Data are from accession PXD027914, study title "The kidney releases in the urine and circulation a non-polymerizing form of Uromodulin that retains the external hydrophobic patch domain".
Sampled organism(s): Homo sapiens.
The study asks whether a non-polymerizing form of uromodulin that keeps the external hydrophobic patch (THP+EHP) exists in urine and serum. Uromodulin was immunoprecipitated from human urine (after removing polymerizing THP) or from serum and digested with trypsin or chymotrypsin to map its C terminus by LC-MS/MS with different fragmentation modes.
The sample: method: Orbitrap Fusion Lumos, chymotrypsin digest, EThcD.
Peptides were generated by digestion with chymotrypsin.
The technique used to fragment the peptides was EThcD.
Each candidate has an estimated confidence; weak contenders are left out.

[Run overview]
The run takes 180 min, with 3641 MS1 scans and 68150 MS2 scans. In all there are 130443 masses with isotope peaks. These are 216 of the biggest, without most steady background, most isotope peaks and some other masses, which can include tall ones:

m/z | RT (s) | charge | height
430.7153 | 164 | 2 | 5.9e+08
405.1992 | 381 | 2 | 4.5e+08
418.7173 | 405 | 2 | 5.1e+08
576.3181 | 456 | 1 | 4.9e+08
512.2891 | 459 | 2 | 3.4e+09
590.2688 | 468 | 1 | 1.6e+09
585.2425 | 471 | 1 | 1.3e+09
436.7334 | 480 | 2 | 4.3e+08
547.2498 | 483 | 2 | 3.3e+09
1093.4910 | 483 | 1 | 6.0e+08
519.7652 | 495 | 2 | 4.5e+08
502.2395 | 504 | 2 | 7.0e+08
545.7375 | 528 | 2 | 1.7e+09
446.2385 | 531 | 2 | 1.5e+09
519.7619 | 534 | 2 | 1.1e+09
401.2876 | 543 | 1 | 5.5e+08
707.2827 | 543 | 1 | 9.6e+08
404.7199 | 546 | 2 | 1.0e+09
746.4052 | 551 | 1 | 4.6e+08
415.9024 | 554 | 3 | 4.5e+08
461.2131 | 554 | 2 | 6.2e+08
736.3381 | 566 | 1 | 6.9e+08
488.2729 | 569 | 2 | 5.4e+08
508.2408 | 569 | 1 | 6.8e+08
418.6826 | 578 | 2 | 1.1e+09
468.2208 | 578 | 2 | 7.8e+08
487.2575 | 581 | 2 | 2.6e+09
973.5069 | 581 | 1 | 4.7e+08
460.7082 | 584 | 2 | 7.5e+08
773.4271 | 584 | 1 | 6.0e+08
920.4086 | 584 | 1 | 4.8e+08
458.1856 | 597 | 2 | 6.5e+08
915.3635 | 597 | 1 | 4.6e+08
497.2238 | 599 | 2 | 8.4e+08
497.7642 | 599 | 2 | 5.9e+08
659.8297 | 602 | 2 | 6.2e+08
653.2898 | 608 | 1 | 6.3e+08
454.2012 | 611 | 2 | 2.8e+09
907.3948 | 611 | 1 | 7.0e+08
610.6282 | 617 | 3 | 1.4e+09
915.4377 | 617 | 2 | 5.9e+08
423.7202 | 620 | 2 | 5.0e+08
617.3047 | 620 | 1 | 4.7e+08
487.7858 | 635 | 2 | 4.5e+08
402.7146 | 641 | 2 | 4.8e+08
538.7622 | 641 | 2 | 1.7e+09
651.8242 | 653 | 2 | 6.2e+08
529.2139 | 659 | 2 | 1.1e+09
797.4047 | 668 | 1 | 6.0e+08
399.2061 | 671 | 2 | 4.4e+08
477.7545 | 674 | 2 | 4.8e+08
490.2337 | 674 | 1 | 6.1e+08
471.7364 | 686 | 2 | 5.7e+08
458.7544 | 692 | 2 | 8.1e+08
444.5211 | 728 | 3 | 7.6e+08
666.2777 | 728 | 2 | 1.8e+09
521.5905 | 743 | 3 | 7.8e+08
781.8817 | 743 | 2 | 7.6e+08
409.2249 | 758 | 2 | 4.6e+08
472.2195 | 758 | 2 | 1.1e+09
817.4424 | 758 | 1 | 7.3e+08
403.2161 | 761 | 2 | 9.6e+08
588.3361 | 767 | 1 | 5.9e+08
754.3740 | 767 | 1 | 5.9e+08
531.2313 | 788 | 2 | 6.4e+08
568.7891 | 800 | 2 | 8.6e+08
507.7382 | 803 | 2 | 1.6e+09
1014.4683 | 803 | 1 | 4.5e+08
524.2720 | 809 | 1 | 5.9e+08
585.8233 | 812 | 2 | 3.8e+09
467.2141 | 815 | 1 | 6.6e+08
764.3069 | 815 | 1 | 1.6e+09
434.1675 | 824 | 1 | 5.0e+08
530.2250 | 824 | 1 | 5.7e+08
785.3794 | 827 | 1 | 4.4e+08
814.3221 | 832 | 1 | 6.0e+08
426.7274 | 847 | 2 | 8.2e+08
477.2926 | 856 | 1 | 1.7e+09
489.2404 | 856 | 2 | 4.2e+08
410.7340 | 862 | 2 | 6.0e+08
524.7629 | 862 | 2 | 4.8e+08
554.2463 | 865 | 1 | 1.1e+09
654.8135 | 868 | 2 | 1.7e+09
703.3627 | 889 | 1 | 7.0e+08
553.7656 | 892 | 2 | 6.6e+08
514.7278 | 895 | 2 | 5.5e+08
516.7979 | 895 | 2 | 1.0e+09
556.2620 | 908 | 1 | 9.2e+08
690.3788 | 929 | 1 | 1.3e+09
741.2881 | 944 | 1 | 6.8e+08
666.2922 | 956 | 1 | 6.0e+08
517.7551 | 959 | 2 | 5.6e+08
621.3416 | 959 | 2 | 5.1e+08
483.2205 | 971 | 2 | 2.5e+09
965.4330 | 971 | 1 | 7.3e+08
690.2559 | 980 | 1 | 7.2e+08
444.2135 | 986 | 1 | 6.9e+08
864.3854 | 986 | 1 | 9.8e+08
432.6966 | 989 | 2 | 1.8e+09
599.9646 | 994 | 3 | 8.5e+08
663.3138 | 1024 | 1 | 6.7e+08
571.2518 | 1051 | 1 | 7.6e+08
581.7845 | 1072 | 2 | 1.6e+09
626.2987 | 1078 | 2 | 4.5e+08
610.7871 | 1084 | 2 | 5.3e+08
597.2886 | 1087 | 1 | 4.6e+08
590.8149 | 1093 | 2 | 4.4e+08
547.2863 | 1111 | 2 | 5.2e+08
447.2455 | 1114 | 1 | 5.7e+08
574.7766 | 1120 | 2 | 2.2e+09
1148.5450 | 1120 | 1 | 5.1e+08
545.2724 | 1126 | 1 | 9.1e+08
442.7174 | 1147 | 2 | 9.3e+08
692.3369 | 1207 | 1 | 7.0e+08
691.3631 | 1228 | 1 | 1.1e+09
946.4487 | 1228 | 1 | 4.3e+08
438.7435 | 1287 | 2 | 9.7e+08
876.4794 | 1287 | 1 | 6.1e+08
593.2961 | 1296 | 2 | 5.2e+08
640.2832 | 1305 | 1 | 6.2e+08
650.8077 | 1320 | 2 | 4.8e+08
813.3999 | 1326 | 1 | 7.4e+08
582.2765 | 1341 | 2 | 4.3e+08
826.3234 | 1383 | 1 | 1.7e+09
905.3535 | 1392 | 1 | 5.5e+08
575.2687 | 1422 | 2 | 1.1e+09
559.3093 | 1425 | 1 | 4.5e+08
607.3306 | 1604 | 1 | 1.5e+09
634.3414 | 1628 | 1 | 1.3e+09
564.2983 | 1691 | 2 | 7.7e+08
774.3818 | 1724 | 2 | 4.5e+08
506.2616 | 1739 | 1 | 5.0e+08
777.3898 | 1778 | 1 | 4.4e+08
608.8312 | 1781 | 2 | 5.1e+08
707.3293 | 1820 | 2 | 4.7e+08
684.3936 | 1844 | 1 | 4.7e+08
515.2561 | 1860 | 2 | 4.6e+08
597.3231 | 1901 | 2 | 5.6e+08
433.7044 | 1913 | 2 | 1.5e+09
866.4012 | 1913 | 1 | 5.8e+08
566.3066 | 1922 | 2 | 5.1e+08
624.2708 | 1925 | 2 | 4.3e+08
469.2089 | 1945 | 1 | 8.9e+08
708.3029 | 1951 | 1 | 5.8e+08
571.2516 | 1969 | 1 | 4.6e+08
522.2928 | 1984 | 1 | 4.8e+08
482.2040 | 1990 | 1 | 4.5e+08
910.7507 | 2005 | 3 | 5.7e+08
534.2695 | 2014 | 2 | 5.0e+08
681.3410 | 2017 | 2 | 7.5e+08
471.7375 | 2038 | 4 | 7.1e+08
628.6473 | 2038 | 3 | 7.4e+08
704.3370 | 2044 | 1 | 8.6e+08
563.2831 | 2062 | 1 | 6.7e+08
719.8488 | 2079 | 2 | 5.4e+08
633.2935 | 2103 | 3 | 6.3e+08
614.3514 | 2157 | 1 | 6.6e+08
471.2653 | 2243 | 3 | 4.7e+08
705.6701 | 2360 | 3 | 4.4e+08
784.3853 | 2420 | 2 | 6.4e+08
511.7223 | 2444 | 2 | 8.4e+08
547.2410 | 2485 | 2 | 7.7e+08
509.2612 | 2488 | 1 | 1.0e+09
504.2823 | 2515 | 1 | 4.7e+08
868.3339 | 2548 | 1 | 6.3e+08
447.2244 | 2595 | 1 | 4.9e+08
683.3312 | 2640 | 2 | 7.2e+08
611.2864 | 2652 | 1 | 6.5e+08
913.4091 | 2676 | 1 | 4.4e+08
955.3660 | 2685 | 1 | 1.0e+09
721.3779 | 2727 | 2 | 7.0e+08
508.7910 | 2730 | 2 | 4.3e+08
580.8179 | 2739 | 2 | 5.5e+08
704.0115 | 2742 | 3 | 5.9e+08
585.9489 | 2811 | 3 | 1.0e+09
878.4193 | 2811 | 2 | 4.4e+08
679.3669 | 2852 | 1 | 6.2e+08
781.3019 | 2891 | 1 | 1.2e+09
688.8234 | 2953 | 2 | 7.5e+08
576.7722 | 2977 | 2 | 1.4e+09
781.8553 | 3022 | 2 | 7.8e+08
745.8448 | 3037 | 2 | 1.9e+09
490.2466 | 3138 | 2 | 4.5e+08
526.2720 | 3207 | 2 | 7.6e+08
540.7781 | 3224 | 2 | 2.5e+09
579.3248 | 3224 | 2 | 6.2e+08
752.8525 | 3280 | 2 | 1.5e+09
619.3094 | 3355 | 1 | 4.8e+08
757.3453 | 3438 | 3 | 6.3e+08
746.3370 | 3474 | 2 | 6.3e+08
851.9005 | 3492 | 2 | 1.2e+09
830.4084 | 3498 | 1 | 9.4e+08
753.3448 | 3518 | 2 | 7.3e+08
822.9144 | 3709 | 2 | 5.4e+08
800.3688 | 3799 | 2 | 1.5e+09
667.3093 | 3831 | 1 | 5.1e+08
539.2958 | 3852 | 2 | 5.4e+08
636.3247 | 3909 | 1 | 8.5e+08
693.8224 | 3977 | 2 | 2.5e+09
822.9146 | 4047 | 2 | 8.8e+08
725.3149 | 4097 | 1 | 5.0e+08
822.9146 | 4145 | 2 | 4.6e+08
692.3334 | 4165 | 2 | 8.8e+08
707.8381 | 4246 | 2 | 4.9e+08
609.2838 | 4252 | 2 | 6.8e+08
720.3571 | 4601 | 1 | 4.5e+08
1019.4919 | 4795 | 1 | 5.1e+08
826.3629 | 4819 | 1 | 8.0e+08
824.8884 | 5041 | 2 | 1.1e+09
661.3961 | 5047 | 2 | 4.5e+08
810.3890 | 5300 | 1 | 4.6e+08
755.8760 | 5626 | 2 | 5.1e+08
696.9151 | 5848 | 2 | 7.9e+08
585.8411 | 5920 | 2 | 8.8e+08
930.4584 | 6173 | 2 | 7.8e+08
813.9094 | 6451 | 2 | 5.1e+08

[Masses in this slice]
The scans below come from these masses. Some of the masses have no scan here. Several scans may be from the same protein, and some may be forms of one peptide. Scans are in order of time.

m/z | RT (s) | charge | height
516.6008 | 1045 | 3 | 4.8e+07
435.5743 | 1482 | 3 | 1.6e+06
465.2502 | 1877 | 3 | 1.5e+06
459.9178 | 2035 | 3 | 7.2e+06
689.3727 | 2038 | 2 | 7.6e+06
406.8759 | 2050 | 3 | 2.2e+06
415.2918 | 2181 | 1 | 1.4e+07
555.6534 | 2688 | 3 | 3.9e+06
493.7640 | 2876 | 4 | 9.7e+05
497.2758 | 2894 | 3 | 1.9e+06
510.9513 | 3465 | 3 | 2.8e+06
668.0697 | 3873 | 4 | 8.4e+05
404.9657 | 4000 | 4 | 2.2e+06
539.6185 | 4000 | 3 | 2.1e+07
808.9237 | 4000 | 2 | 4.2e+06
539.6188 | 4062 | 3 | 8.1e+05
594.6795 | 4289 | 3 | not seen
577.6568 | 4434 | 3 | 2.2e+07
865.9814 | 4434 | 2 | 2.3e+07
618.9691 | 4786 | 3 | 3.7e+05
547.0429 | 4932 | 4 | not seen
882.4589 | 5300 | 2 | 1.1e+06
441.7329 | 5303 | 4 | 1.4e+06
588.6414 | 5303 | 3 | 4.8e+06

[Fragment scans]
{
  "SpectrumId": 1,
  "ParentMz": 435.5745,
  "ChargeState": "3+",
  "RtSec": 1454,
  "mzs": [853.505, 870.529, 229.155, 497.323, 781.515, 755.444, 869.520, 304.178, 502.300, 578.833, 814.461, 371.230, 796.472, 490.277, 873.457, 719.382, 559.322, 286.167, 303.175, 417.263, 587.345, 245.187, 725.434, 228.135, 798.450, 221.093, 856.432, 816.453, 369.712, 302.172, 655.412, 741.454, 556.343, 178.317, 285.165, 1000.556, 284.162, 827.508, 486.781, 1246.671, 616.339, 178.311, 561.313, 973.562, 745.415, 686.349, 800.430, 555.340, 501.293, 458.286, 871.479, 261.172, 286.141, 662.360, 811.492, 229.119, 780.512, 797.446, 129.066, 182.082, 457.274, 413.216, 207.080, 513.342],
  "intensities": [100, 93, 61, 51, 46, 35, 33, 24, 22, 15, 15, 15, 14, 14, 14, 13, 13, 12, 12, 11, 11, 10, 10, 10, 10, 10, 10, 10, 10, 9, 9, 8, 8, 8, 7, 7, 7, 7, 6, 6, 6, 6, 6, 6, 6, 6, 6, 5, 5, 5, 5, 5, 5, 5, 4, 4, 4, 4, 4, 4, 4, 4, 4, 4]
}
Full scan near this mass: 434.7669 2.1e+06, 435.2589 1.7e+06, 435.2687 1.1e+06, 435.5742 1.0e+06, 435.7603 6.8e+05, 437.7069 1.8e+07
Candidate sequences:
- GASTRATGIPARF - fairly high, 90%
Interpreted peaks:
304.178 y2-H2O+
578.833 c12++
814.461 y8-H2O+
490.277 y4+
719.382 c8+
587.345 z5+
816.453 z8+
1000.556 c11+
486.781 z9++
616.339 z12++
561.313 c6+
973.562 z9+H+
745.415 z7+
662.360 c7+
129.066 b2+

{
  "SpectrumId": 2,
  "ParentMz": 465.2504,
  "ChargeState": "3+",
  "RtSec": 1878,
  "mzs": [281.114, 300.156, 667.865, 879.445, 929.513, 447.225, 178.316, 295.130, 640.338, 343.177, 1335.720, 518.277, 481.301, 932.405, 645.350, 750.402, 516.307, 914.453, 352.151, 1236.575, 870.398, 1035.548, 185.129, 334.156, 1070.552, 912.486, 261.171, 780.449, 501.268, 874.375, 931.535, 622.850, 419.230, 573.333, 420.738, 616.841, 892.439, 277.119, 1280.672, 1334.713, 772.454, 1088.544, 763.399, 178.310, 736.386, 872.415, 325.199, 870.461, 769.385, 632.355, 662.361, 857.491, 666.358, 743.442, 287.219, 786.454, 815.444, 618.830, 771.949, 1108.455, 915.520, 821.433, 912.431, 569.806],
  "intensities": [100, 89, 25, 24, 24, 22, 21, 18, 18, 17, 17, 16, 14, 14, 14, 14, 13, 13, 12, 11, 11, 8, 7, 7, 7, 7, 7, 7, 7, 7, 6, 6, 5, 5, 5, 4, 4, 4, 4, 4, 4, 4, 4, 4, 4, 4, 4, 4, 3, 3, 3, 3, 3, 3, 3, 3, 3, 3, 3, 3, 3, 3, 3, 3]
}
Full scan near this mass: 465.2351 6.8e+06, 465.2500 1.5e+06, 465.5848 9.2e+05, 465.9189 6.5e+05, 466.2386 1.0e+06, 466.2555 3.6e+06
Candidate sequences:
- HLGRDPGERFPL - high, 99%
Interpreted peaks:
879.445 c8+
640.338 c11++
518.277 c9++
481.301 c4+
645.350 z5+
750.402 c7+
516.307 z4+
914.453 z8+
1035.548 c9+
1070.552 z9+
325.199 c3+
815.444 y7+

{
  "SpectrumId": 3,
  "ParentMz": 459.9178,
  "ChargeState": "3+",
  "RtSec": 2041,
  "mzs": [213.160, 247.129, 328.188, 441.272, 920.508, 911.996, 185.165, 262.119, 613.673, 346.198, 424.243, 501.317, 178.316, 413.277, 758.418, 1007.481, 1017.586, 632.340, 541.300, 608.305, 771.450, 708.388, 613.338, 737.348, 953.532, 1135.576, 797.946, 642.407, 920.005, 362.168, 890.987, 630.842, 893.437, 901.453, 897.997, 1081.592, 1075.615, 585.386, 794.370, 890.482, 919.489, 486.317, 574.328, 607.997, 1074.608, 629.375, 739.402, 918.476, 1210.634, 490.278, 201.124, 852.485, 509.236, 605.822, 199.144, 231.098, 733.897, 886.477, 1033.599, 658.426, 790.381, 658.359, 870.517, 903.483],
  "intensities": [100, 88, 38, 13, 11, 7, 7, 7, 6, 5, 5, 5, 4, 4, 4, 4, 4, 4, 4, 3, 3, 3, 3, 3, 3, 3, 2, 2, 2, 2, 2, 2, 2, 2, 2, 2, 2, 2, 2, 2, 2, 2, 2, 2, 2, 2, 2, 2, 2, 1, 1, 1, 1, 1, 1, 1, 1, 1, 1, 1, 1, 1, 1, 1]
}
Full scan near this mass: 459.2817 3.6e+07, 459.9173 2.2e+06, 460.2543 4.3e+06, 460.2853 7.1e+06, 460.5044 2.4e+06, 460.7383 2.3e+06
Candidate sequences:
- TEGGFVEGVNKKL - fairly high, 90%
Interpreted peaks:
1007.481 c10+
1017.586 z9+
632.340 c12++
608.305 c6+
771.450 z7+
737.348 c7+
1135.576 c11+
642.407 z6+
362.168 c4+
630.842 z12++
893.437 c9+
1075.615 z10+H+
585.386 z5+
794.370 c8+
486.317 z4+
574.328 y11++
1074.608 z10+
509.236 c5+
231.098 b2+
1033.599 y9+
658.426 y6+
870.517 z8+

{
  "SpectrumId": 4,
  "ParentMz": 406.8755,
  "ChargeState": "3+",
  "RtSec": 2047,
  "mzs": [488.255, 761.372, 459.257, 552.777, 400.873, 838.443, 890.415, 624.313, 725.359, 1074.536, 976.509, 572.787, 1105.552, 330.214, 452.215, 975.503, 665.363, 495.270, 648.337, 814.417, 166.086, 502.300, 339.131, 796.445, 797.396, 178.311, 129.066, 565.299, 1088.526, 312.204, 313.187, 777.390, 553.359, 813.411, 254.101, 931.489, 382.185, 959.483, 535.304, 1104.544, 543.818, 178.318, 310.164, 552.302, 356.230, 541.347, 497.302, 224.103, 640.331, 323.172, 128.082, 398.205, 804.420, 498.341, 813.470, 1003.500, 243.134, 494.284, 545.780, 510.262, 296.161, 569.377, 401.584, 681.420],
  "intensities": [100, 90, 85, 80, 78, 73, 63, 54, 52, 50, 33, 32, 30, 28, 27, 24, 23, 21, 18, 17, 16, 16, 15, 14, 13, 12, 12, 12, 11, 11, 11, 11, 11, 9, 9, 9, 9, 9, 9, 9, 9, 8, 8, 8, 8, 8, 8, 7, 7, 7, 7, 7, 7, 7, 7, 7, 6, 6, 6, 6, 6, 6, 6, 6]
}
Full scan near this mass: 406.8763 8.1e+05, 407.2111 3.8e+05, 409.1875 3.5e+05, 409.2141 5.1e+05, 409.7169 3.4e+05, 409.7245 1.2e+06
Candidate sequences:
- QAIEHELHEL - high, 99%
Interpreted peaks:
488.255 c8++
761.372 z6+
459.257 c4+
552.777 c9++
400.873 precursor-H2O+++
838.443 c7+
890.415 z7+
624.313 z5+
725.359 c6+
1074.536 z9+
330.214 c3+
975.503 c8+
495.270 z4+
313.187 b3+
777.390 y6+
382.185 z3+
1104.544 c9+
640.331 y5+
398.205 y3+
1003.500 z8+
243.134 y2-H2O+
545.780 y9++
510.262 y8++
296.161 b3-NH3+

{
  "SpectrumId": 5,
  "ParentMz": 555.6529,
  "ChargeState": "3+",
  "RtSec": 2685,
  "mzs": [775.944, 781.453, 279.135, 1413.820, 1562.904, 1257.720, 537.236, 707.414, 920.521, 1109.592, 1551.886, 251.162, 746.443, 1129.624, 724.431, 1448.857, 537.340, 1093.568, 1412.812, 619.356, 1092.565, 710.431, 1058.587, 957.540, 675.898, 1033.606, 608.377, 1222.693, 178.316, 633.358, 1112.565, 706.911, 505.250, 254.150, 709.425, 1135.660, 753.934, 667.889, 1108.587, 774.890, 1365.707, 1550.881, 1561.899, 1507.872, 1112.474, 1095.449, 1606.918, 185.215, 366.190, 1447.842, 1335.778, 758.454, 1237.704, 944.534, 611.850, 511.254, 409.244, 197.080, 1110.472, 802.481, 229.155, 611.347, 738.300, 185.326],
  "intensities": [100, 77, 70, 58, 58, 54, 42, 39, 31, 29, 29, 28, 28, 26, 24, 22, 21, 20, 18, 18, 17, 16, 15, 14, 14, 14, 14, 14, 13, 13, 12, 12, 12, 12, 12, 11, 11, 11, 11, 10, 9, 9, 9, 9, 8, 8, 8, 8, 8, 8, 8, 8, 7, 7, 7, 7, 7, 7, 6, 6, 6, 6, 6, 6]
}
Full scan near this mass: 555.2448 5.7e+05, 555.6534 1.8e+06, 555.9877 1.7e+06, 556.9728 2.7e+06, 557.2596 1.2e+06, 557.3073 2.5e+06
Candidate sequences:
- SNIISTLNPTAKRHL - high, 99%
Interpreted peaks:
775.944 c14++
781.453 z14++
1413.820 c13+
1562.904 z14+H+
1257.720 c12+
707.414 c13++
920.521 z8+
746.443 c7+
1129.624 c11+
724.431 z13++
1448.857 z13+H+
537.340 z4+
1412.812 c13-H+
619.356 y11++
710.431 z6+H+
1058.587 c10+
957.540 c9+
675.898 y12++
1033.606 z9+
608.377 z5+
1222.693 b12-H2O+
633.358 c6+
254.150 z2+H+
709.425 z6+
1135.660 z10+H+
667.889 z12++
1550.881 c14+
1561.899 z14+
1335.778 z12+H+
1237.704 y11+
611.850 b12-H2O++
409.244 z3+
611.347 z11++

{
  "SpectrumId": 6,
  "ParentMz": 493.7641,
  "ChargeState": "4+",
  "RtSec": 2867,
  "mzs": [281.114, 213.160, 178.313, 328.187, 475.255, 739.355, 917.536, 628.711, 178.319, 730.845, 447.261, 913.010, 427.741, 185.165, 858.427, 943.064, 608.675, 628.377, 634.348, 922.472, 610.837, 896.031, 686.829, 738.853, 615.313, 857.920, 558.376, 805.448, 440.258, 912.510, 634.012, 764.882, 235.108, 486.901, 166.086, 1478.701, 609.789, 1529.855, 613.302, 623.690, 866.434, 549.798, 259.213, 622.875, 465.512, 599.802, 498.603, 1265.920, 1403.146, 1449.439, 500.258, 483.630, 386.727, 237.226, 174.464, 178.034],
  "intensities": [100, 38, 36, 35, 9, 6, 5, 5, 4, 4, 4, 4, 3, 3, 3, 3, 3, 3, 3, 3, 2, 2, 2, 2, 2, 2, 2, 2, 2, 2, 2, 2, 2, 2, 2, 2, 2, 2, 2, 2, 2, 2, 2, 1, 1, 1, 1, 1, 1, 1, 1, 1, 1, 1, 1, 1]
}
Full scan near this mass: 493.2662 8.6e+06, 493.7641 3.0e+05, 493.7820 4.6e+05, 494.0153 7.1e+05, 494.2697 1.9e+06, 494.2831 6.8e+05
Candidate sequences: none found

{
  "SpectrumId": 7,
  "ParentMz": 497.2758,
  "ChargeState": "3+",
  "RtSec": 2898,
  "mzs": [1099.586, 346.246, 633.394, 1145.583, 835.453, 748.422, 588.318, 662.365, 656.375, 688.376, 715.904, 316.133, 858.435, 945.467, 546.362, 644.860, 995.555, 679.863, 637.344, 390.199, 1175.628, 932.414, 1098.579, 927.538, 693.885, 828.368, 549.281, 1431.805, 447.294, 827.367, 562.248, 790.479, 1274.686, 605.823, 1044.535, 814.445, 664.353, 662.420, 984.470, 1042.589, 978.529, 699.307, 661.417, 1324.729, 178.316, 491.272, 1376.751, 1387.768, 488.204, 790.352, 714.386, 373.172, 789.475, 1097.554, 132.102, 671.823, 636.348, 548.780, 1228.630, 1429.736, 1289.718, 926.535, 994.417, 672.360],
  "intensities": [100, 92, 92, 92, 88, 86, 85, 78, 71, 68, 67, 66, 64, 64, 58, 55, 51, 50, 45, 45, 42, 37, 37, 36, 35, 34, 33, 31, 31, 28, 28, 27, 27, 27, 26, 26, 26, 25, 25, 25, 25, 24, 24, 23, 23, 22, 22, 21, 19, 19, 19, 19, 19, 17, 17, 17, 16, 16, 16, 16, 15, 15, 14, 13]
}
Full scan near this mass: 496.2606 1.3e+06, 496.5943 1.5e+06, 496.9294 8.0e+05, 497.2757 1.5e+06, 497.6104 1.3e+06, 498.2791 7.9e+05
Candidate sequences:
- SLKTVSDSKPDLSL - high, 99%
Interpreted peaks:
346.246 c3+
633.394 c6+
1145.583 z11+
835.453 c8+
748.422 c7+
588.318 c11++
656.375 z6+
688.376 c13++
858.435 z8+
945.467 z9+
546.362 c5+
644.860 c12++
679.863 b13++
637.344 z12++
1175.628 c11+
693.885 z13++
447.294 c4+
1274.686 z12+H+
1044.535 z10+
491.272 precursor-H2O+++
1387.768 z13+H+
132.102 y1+
636.348 b12++

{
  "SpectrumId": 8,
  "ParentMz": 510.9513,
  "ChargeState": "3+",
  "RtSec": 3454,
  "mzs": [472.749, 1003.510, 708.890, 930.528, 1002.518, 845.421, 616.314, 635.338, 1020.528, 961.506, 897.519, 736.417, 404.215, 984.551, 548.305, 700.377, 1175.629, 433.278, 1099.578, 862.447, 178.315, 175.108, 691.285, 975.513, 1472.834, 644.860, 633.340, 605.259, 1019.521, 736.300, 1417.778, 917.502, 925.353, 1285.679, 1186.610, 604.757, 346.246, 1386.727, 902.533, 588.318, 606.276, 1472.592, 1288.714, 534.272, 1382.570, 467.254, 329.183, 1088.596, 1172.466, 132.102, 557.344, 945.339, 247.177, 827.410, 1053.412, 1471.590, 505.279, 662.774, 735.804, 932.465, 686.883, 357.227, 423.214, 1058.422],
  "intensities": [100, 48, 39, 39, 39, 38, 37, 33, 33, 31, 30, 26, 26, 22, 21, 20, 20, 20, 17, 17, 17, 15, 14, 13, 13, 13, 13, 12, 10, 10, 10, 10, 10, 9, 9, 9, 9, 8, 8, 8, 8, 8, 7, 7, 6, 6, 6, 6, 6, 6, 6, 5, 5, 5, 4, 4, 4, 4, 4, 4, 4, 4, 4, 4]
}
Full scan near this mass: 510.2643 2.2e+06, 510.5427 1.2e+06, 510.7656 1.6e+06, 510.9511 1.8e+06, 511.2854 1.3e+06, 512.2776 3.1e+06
Candidate sequences:
- KTVSDSKPDLSLQL - high, 99%
Interpreted peaks:
708.890 c13++
635.338 c6+
897.519 z8+
984.551 z9+
548.305 c5+
700.377 b13++
1175.629 c11+
433.278 c4+
1099.578 z10+
975.513 c9+
644.860 c12++
1285.679 z12+
1186.610 z11+
346.246 c3+
1386.727 z13+
588.318 c11++
1288.714 c12+
329.183 int(SLQ)
1088.596 c10+
132.102 y1+
557.344 z5+
247.177 c2+
505.279 precursor-NH3+++
357.227 z3+

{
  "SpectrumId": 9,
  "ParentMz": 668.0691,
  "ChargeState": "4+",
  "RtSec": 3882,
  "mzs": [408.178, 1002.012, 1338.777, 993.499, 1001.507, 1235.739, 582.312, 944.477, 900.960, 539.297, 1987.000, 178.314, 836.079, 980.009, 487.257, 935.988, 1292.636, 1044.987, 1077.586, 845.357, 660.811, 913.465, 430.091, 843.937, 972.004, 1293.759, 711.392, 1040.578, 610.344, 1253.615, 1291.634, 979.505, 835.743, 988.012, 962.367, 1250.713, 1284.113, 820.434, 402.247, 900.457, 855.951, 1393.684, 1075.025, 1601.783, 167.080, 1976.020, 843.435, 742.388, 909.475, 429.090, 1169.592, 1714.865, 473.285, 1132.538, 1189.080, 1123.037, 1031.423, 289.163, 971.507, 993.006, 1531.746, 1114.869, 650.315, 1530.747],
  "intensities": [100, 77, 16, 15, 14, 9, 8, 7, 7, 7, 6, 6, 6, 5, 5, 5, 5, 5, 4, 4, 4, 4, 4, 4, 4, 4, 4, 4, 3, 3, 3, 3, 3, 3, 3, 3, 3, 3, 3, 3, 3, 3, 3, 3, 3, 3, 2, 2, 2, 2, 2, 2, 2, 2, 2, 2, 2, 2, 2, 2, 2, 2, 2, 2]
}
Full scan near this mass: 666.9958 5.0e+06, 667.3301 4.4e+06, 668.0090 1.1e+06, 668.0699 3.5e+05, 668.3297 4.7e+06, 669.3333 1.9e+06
Candidate sequences:
- SHPSRMPVYPKWVGADHADDIQY - fairly high, 90%
Interpreted peaks:
582.312 c5+
836.079 c22+++ 13C
1044.987 z18++
845.357 z7+
913.465 c16++
835.743 c22+++
820.434 c14++
855.951 c15++
1075.025 c19++
742.388 c12++
909.475 c8+
1169.592 c10+
1132.538 c20++
1189.080 c21++
1123.037 z19++
1031.423 z9+

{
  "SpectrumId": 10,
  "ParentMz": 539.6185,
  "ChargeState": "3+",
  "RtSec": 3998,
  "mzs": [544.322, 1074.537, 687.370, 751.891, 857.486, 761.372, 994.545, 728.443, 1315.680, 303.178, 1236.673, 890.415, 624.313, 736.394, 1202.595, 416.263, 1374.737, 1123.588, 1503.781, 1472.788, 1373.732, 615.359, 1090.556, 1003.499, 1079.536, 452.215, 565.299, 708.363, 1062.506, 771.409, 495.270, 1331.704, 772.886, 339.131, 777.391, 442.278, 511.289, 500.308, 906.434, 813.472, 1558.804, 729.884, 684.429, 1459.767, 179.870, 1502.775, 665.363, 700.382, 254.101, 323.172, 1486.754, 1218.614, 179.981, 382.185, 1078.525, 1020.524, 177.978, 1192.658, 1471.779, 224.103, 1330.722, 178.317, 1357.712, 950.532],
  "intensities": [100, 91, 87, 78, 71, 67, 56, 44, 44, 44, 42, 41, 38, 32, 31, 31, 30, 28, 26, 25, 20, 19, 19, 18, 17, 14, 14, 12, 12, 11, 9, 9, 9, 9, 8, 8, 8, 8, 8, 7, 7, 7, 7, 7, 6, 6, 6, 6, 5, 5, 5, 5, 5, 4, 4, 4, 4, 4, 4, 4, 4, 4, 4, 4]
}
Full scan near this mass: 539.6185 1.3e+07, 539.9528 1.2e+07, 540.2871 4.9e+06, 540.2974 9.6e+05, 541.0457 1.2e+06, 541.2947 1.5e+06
Compared with scan 4, the neutral mass is about 398.23 Da heavier. Shared peaks include that scan's y6+, z3+, z4+, z5+, z6+, z7+, z8+ and z9+. Moved by the same mass: that scan's c3+ to 728.443 (c6+ here), c4+ to 857.486 (c7+ here), c6+ to 1123.588 (c9+ here), c7+ to 1236.673 (c10+ here), c8+ to 1373.732 (c11+ here).
Candidate sequences:
- ERLQAIEHELHEL - high, 99%
Interpreted peaks:
544.322 c4+
1074.537 z9+
687.370 c11++
751.891 c12++
857.486 c7+
761.372 z6+
994.545 c8+
728.443 c6+
1315.680 z11+
303.178 c2+
1236.673 c10+
890.415 z7+
624.313 z5+
736.394 z12++
1202.595 z10+
416.263 c3+
1374.737 c11+ 13C
1123.588 c9+
1472.788 z12+H+
1373.732 c11+
615.359 c5+
1090.556 y9+
1003.499 z8+
495.270 z4+
1331.704 y11+
777.391 y6+
511.289 y4+
906.434 y7+
1502.775 c12+
1218.614 y10+
382.185 z3+
1471.779 z12+

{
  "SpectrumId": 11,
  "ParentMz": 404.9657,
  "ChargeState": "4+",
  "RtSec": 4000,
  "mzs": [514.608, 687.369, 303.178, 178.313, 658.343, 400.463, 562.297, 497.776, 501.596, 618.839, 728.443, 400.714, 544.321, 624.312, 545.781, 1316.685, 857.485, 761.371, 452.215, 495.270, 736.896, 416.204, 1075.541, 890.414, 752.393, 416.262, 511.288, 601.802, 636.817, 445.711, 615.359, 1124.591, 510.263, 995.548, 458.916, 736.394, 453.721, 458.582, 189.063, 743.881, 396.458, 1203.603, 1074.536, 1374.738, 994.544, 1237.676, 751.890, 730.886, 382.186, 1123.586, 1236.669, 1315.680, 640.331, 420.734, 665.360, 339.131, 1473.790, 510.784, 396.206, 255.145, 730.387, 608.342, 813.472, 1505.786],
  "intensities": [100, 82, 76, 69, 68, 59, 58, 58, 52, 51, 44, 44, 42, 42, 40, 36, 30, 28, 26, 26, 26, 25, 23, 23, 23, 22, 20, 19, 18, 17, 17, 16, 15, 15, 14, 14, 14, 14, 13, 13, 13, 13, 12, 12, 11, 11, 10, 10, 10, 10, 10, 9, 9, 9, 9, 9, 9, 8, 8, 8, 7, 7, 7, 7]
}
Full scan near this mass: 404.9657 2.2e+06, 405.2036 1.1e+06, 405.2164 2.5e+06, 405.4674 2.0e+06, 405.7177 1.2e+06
The same neutral mass as scan 10, in a different charge state and at about the same time. The peaks in common include that scan's z3+, z4+, z5+, z6+, z7+, z9+, z11+ and z12++.
Candidate sequences:
- ERLQAIEHELHEL - high, 99%
Interpreted peaks:
687.369 c11++
303.178 c2+
658.343 z11++
400.463 precursor-H2O++++
562.297 c9++
497.776 c8++
501.596 c12+++
618.839 c10++
728.443 c6+
400.714 precursor-H2O++++ 13C
544.321 c4+
624.312 z5+
545.781 y9++
1316.685 z11+H+
857.485 c7+
761.371 z6+
495.270 z4+
1075.541 z9+H+
890.414 z7+
416.262 c3+
511.288 y4+
601.802 z10++
445.711 z7++
615.359 c5+
510.263 y8++
458.916 c11+++ 13C
736.394 z12++
453.721 y7++
458.582 c11+++
1203.603 z10+H+
1074.536 z9+
994.544 c8+
1237.676 c10+ 13C
751.890 c12++
382.186 z3+
1123.586 c9+
1236.669 c10+
1315.680 z11+
640.331 y5+
420.734 b7++
255.145 b4-H2O++

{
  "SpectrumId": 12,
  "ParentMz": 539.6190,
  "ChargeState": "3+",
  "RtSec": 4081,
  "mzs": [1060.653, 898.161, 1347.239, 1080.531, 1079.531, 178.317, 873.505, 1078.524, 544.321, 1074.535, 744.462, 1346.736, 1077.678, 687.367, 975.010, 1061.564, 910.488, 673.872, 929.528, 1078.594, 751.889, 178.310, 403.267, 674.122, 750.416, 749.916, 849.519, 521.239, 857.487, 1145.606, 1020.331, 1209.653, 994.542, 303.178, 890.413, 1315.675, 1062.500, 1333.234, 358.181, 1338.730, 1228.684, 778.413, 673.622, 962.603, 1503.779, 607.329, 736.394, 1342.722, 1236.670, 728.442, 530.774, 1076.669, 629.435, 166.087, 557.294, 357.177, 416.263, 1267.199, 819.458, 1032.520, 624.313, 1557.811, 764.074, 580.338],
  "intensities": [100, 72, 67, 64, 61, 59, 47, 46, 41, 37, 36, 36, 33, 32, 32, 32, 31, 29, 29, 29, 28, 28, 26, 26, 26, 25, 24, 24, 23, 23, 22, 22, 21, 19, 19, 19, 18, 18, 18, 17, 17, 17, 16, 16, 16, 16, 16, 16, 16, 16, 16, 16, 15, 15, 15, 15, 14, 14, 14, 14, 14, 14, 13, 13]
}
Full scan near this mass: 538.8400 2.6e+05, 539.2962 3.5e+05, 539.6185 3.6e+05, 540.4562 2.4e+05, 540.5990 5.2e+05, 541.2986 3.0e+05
The same neutral mass as scan 11, at another charge. Shared peaks include that scan's c10+, c11++, c12++, z5+, z7+, z9+, z11+ and z12++.
Candidate sequences:
- ERLQAIEHELHEL - high, 99%
Interpreted peaks:
544.321 c4+
1074.535 z9+
687.367 c11++
751.889 c12++
857.487 c7+
994.542 c8+
303.178 c2+
890.413 z7+
1315.675 z11+
736.394 z12++
1236.670 c10+
728.442 c6+
416.263 c3+
624.313 z5+

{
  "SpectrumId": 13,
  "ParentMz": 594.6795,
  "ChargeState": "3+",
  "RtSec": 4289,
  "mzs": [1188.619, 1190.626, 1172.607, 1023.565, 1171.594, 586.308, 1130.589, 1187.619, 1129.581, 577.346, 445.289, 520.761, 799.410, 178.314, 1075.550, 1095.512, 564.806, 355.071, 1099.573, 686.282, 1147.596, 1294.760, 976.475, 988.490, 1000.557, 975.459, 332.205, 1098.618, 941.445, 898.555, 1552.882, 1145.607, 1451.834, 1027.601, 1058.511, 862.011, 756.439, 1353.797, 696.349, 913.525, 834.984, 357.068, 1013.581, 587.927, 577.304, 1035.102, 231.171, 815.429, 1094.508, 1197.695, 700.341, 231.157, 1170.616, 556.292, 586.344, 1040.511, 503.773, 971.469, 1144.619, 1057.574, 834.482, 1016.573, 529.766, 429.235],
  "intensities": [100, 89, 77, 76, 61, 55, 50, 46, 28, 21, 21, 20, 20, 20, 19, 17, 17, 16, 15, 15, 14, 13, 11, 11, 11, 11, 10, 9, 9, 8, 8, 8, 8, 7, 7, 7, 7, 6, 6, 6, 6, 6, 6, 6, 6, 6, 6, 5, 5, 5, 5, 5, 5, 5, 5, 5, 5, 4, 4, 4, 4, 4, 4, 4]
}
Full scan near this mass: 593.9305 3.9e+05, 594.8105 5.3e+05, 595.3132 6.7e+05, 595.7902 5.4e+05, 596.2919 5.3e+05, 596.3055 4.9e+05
Candidate sequences:
- RGTLDPVEKALRDAKL - fairly high, 90%
Interpreted peaks:
445.289 c4+
332.205 c3+
898.555 z8+
1552.882 z14+
1451.834 z13+
1027.601 z9+
756.439 c7+
1353.797 c12+
834.984 c15++ 13C
1013.581 c9+
1197.695 c11+
231.157 c2+
586.344 z5+
834.482 c15++
429.235 y4-NH3+

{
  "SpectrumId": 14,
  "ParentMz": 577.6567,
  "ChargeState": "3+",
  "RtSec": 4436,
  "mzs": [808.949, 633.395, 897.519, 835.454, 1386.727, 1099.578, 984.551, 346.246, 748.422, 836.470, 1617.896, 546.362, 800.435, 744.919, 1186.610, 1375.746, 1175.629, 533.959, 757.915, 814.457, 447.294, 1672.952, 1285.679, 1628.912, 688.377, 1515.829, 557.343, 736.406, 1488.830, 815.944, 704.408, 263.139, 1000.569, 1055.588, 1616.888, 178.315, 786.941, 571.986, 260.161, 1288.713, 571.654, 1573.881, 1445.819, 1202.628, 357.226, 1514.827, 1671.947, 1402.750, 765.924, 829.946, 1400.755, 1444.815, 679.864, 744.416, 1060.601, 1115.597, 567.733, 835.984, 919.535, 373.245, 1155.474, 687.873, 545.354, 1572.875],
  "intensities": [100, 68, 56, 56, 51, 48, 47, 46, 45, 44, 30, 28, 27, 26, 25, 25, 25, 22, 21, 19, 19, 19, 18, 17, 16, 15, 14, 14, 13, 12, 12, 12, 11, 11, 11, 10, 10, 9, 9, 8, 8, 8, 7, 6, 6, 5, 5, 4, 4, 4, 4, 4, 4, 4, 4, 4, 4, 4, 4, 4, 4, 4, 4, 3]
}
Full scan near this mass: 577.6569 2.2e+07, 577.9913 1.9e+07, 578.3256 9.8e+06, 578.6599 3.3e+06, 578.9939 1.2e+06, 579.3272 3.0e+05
Against scan 8, this peptide measures about 200.12 Da heavier. The peaks in common include that scan's z3+, z5+, z8+, z9+, z10+, z11+, z12+ and z13+. Moved by the same mass, divided by the ion's charge: scan 8's b13++ to 800.435 (b15++ here), c2+ to 447.294 (c4+ here), c3+ to 546.362 (c5+ here), c4+ to 633.395 (c6+ here), c5+ to 748.422 (c7+ here).
Candidate sequences:
- SLKTVSDSKPDLSLQL - high, 99%
Interpreted peaks:
808.949 c15++
633.395 c6+
897.519 z8+
835.454 c8+
1386.727 z13+
1099.578 z10+
984.551 z9+
346.246 c3+
748.422 c7+
546.362 c5+
800.435 b15++
744.919 c14++
1186.610 z11+
1375.746 c13+
1175.629 c11+
757.915 z14++
814.457 z15++
447.294 c4+
1285.679 z12+
1628.912 z15+H+
1515.829 z14+H+
557.343 z5+
736.406 b14++
1488.830 c14+
1000.569 y9+
1616.888 c15+
571.986 precursor-NH3+++
260.161 y2+
1288.713 c12+
571.654 precursor-H2O+++
1202.628 y11+
357.226 z3+
1514.827 z14+
1402.750 y13+
765.924 y14++
679.864 b13++
1060.601 c10+
1115.597 y10+
373.245 y3+
545.354 c5-H+

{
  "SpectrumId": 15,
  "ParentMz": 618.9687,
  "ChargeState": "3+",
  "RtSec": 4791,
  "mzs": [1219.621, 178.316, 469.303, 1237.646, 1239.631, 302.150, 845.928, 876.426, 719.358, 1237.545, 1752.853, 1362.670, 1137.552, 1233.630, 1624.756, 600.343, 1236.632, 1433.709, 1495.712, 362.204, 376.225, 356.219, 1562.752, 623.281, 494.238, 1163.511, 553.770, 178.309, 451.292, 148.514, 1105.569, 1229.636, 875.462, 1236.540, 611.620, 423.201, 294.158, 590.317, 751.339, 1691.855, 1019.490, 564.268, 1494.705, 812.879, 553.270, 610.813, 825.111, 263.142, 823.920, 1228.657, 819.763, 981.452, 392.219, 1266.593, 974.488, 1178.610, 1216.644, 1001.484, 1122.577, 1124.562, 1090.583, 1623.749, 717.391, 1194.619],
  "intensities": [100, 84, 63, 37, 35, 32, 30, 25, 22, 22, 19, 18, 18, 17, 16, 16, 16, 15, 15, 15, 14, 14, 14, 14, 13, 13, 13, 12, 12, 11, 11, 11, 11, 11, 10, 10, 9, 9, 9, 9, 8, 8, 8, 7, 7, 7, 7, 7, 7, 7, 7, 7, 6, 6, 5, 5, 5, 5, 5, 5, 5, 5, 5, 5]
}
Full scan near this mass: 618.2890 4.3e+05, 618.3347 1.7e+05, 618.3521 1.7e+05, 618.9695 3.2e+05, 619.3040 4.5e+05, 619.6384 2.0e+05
Candidate sequences:
- SKEDIERMVQEAEKY - high, 99%
Interpreted peaks:
845.928 c14++
876.426 z14++
719.358 c6+
1752.853 z14+H+
1362.670 c11+
1137.552 z9+
1233.630 c10+
1624.756 z13+H+
1433.709 c12+
1495.712 z12+H+
362.204 c3+
1562.752 c13+
623.281 z5+
494.238 z4+
1105.569 c9+
875.462 c7+
423.201 z3+
294.158 z2+
590.317 c5+
751.339 z6+
1494.705 z12+
981.452 z8+
1266.593 z10+
1623.749 z13+

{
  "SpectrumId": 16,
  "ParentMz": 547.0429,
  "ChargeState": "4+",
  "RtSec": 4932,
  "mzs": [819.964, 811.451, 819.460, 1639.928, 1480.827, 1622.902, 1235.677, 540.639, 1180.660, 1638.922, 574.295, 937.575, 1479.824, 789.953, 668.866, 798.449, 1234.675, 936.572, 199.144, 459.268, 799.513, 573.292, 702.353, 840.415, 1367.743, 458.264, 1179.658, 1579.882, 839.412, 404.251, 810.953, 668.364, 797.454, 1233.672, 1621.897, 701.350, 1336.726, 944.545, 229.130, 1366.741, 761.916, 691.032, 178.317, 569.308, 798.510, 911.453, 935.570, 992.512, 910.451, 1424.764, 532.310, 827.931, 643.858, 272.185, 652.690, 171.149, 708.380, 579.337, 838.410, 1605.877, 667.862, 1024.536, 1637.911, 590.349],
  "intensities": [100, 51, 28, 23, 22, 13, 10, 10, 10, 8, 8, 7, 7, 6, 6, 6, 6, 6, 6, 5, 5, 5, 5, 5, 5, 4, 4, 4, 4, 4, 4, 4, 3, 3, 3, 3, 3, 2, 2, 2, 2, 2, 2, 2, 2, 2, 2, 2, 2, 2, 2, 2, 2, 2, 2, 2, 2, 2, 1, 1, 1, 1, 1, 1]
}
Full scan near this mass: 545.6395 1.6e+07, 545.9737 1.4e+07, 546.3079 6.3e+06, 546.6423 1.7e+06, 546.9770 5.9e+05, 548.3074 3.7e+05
Candidate sequences:
- GKESLREVQLEELEAARDL - fairly high, 90%
Interpreted peaks:
691.032 c18+++
992.512 z17++
532.310 c5+
827.931 z14++
643.858 c11++
652.690 c17+++
708.380 c12++
579.337 c10++

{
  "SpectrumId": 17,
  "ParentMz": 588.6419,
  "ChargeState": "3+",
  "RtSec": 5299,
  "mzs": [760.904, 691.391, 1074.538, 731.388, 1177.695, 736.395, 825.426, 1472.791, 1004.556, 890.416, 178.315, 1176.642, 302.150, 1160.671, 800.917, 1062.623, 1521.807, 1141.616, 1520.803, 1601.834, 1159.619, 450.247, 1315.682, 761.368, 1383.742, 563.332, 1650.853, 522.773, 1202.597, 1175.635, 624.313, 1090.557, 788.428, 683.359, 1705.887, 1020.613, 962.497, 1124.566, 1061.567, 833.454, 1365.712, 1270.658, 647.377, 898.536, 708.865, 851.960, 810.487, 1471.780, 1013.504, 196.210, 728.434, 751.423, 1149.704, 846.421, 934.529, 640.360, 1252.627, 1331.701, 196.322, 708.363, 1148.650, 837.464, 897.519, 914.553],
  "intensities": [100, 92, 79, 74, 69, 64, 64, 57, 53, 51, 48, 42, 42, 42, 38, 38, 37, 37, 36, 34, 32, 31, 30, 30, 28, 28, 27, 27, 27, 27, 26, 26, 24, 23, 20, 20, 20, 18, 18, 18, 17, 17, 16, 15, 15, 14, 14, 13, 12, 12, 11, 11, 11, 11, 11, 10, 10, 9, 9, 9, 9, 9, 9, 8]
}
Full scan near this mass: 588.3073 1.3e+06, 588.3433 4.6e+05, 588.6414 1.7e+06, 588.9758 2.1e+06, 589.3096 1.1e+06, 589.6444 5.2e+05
Relative to scan 12, this peptide measures about 147.07 Da heavier. Shared peaks include that scan's z5+, z7+, z9+, z11+ and z12++. Shifted by that mass: that scan's c2+ to 450.247 (c3+ here), c3+ to 563.332 (c4+ here), c4+ to 691.391 (c5+ here), c7+ to 1004.556 (c8+ here), c8+ to 1141.616 (c9+ here).
Candidate sequences:
- FERLQAIEHELHEL - high, 99%
Interpreted peaks:
760.904 c12++
691.391 c5+
1074.538 z9+
736.395 z12++
825.426 c13++
1472.791 z12+H+
1004.556 c8+
890.416 z7+
800.917 z13++
1521.807 c12+ 13C
1141.616 c9+
1520.803 c12+
1601.834 z13+H+
450.247 c3+
1315.682 z11+
761.368 z6+
1383.742 c11+
563.332 c4+
1202.597 z10+
624.313 z5+
1090.557 y9+
1270.658 c10+
1471.780 z12+
1331.701 y11+

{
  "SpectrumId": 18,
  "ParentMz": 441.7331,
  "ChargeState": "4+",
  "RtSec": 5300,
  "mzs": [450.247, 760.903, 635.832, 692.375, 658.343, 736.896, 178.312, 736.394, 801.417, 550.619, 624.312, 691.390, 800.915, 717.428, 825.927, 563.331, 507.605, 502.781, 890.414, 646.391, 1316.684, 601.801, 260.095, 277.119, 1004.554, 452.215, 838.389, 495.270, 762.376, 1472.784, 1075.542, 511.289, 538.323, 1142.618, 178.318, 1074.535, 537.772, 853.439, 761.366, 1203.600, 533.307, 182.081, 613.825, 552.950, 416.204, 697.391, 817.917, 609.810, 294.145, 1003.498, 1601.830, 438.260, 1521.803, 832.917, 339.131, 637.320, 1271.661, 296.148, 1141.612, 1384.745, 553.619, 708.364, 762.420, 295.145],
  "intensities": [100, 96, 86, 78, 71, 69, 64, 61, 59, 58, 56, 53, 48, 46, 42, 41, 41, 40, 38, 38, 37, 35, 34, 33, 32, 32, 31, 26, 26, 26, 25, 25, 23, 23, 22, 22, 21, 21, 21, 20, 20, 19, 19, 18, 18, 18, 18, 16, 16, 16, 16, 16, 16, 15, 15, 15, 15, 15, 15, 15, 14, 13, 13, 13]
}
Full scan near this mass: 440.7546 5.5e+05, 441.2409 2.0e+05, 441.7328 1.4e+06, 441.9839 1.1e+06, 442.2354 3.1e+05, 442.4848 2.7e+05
Same neutral mass as scan 17, at another charge and at about the same time. Shared peaks include that scan's c9+, c12++, z5+, z6+, z7+, z9+, z12++ and z13++.
Candidate sequences:
- FERLQAIEHELHEL - high, 99%
Interpreted peaks:
450.247 c3+
760.903 c12++
635.832 c10++
692.375 c11++
658.343 z11++
736.896 z12++ 13C
736.394 z12++
801.417 z13++ 13C
550.619 c13+++
624.312 z5+
691.390 c5+
800.915 z13++
563.331 c4+
507.605 c12+++
502.781 c8++
890.414 z7+
1316.684 z11+H+
601.801 z10++
277.119 b2+
1004.554 c8+
495.270 z4+
762.376 z6+H+
1472.784 z12+H+
1075.542 z9+H+
511.289 y4+
1074.535 z9+
537.772 z9++
761.366 z6+
1203.600 z10+H+
609.810 y10++
294.145 c2+
1003.498 z8+
1601.830 z13+H+
438.260 c7++
1141.612 c9+
762.420 c6+

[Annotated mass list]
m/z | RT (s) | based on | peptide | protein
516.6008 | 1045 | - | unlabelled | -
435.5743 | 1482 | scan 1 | GASTRATGIPARF | IGKV3D-7 (or a close relative)
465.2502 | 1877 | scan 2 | HLGRDPGERFPL | GALNS
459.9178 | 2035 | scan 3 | TEGGFVEGVNKKL | CEL
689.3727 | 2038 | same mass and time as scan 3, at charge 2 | TEGGFVEGVNKKL | CEL
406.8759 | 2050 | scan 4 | QAIEHELHEL | QPCT
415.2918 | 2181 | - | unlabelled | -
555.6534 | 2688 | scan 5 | SNIISTLNPTAKRHL | QPCT
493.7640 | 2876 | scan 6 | unlabelled | -
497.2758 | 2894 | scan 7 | SLKTVSDSKPDLSL | QPCT
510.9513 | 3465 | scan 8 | KTVSDSKPDLSLQL | QPCT
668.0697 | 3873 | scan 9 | SHPSRMPVYPKWVGADHADDIQY | CEL
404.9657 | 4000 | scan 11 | ERLQAIEHELHEL | QPCT
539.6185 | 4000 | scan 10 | ERLQAIEHELHEL | QPCT
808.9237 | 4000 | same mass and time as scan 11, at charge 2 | ERLQAIEHELHEL | QPCT
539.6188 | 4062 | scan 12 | ERLQAIEHELHEL | QPCT
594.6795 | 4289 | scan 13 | RGTLDPVEKALRDAKL | HSPA8
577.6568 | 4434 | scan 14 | SLKTVSDSKPDLSLQL | QPCT
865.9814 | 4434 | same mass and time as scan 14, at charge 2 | SLKTVSDSKPDLSLQL | QPCT
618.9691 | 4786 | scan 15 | SKEDIERMVQEAEKY | HSPA8
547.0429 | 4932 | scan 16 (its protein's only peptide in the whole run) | GKESLREVQLEELEAARDL | GALK1 (rests on one peptide)
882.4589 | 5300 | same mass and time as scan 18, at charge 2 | FERLQAIEHELHEL | QPCT
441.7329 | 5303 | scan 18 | FERLQAIEHELHEL | QPCT
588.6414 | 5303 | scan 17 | FERLQAIEHELHEL | QPCT

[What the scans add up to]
- Scans 3 and 9: 2 peptides of Bile salt-activated lipase (CEL, P19835). These scans cover residues 28-40 and 439-461 of its 753 residues.
- Scans 4, 5, 7, 8, 10, 11, 12, 14, 17 and 18: 7 peptides of Glutaminyl-peptide cyclotransferase (QPCT, Q16769). These scans cover residues 121-135, 180-195 and 268-281 of its 361 residues.
- Scans 13 and 15: 2 peptides of Heat shock cognate 71 kDa protein (HSPA8, P11142). These scans cover residues 311-326 and 511-525 of its 646 residues.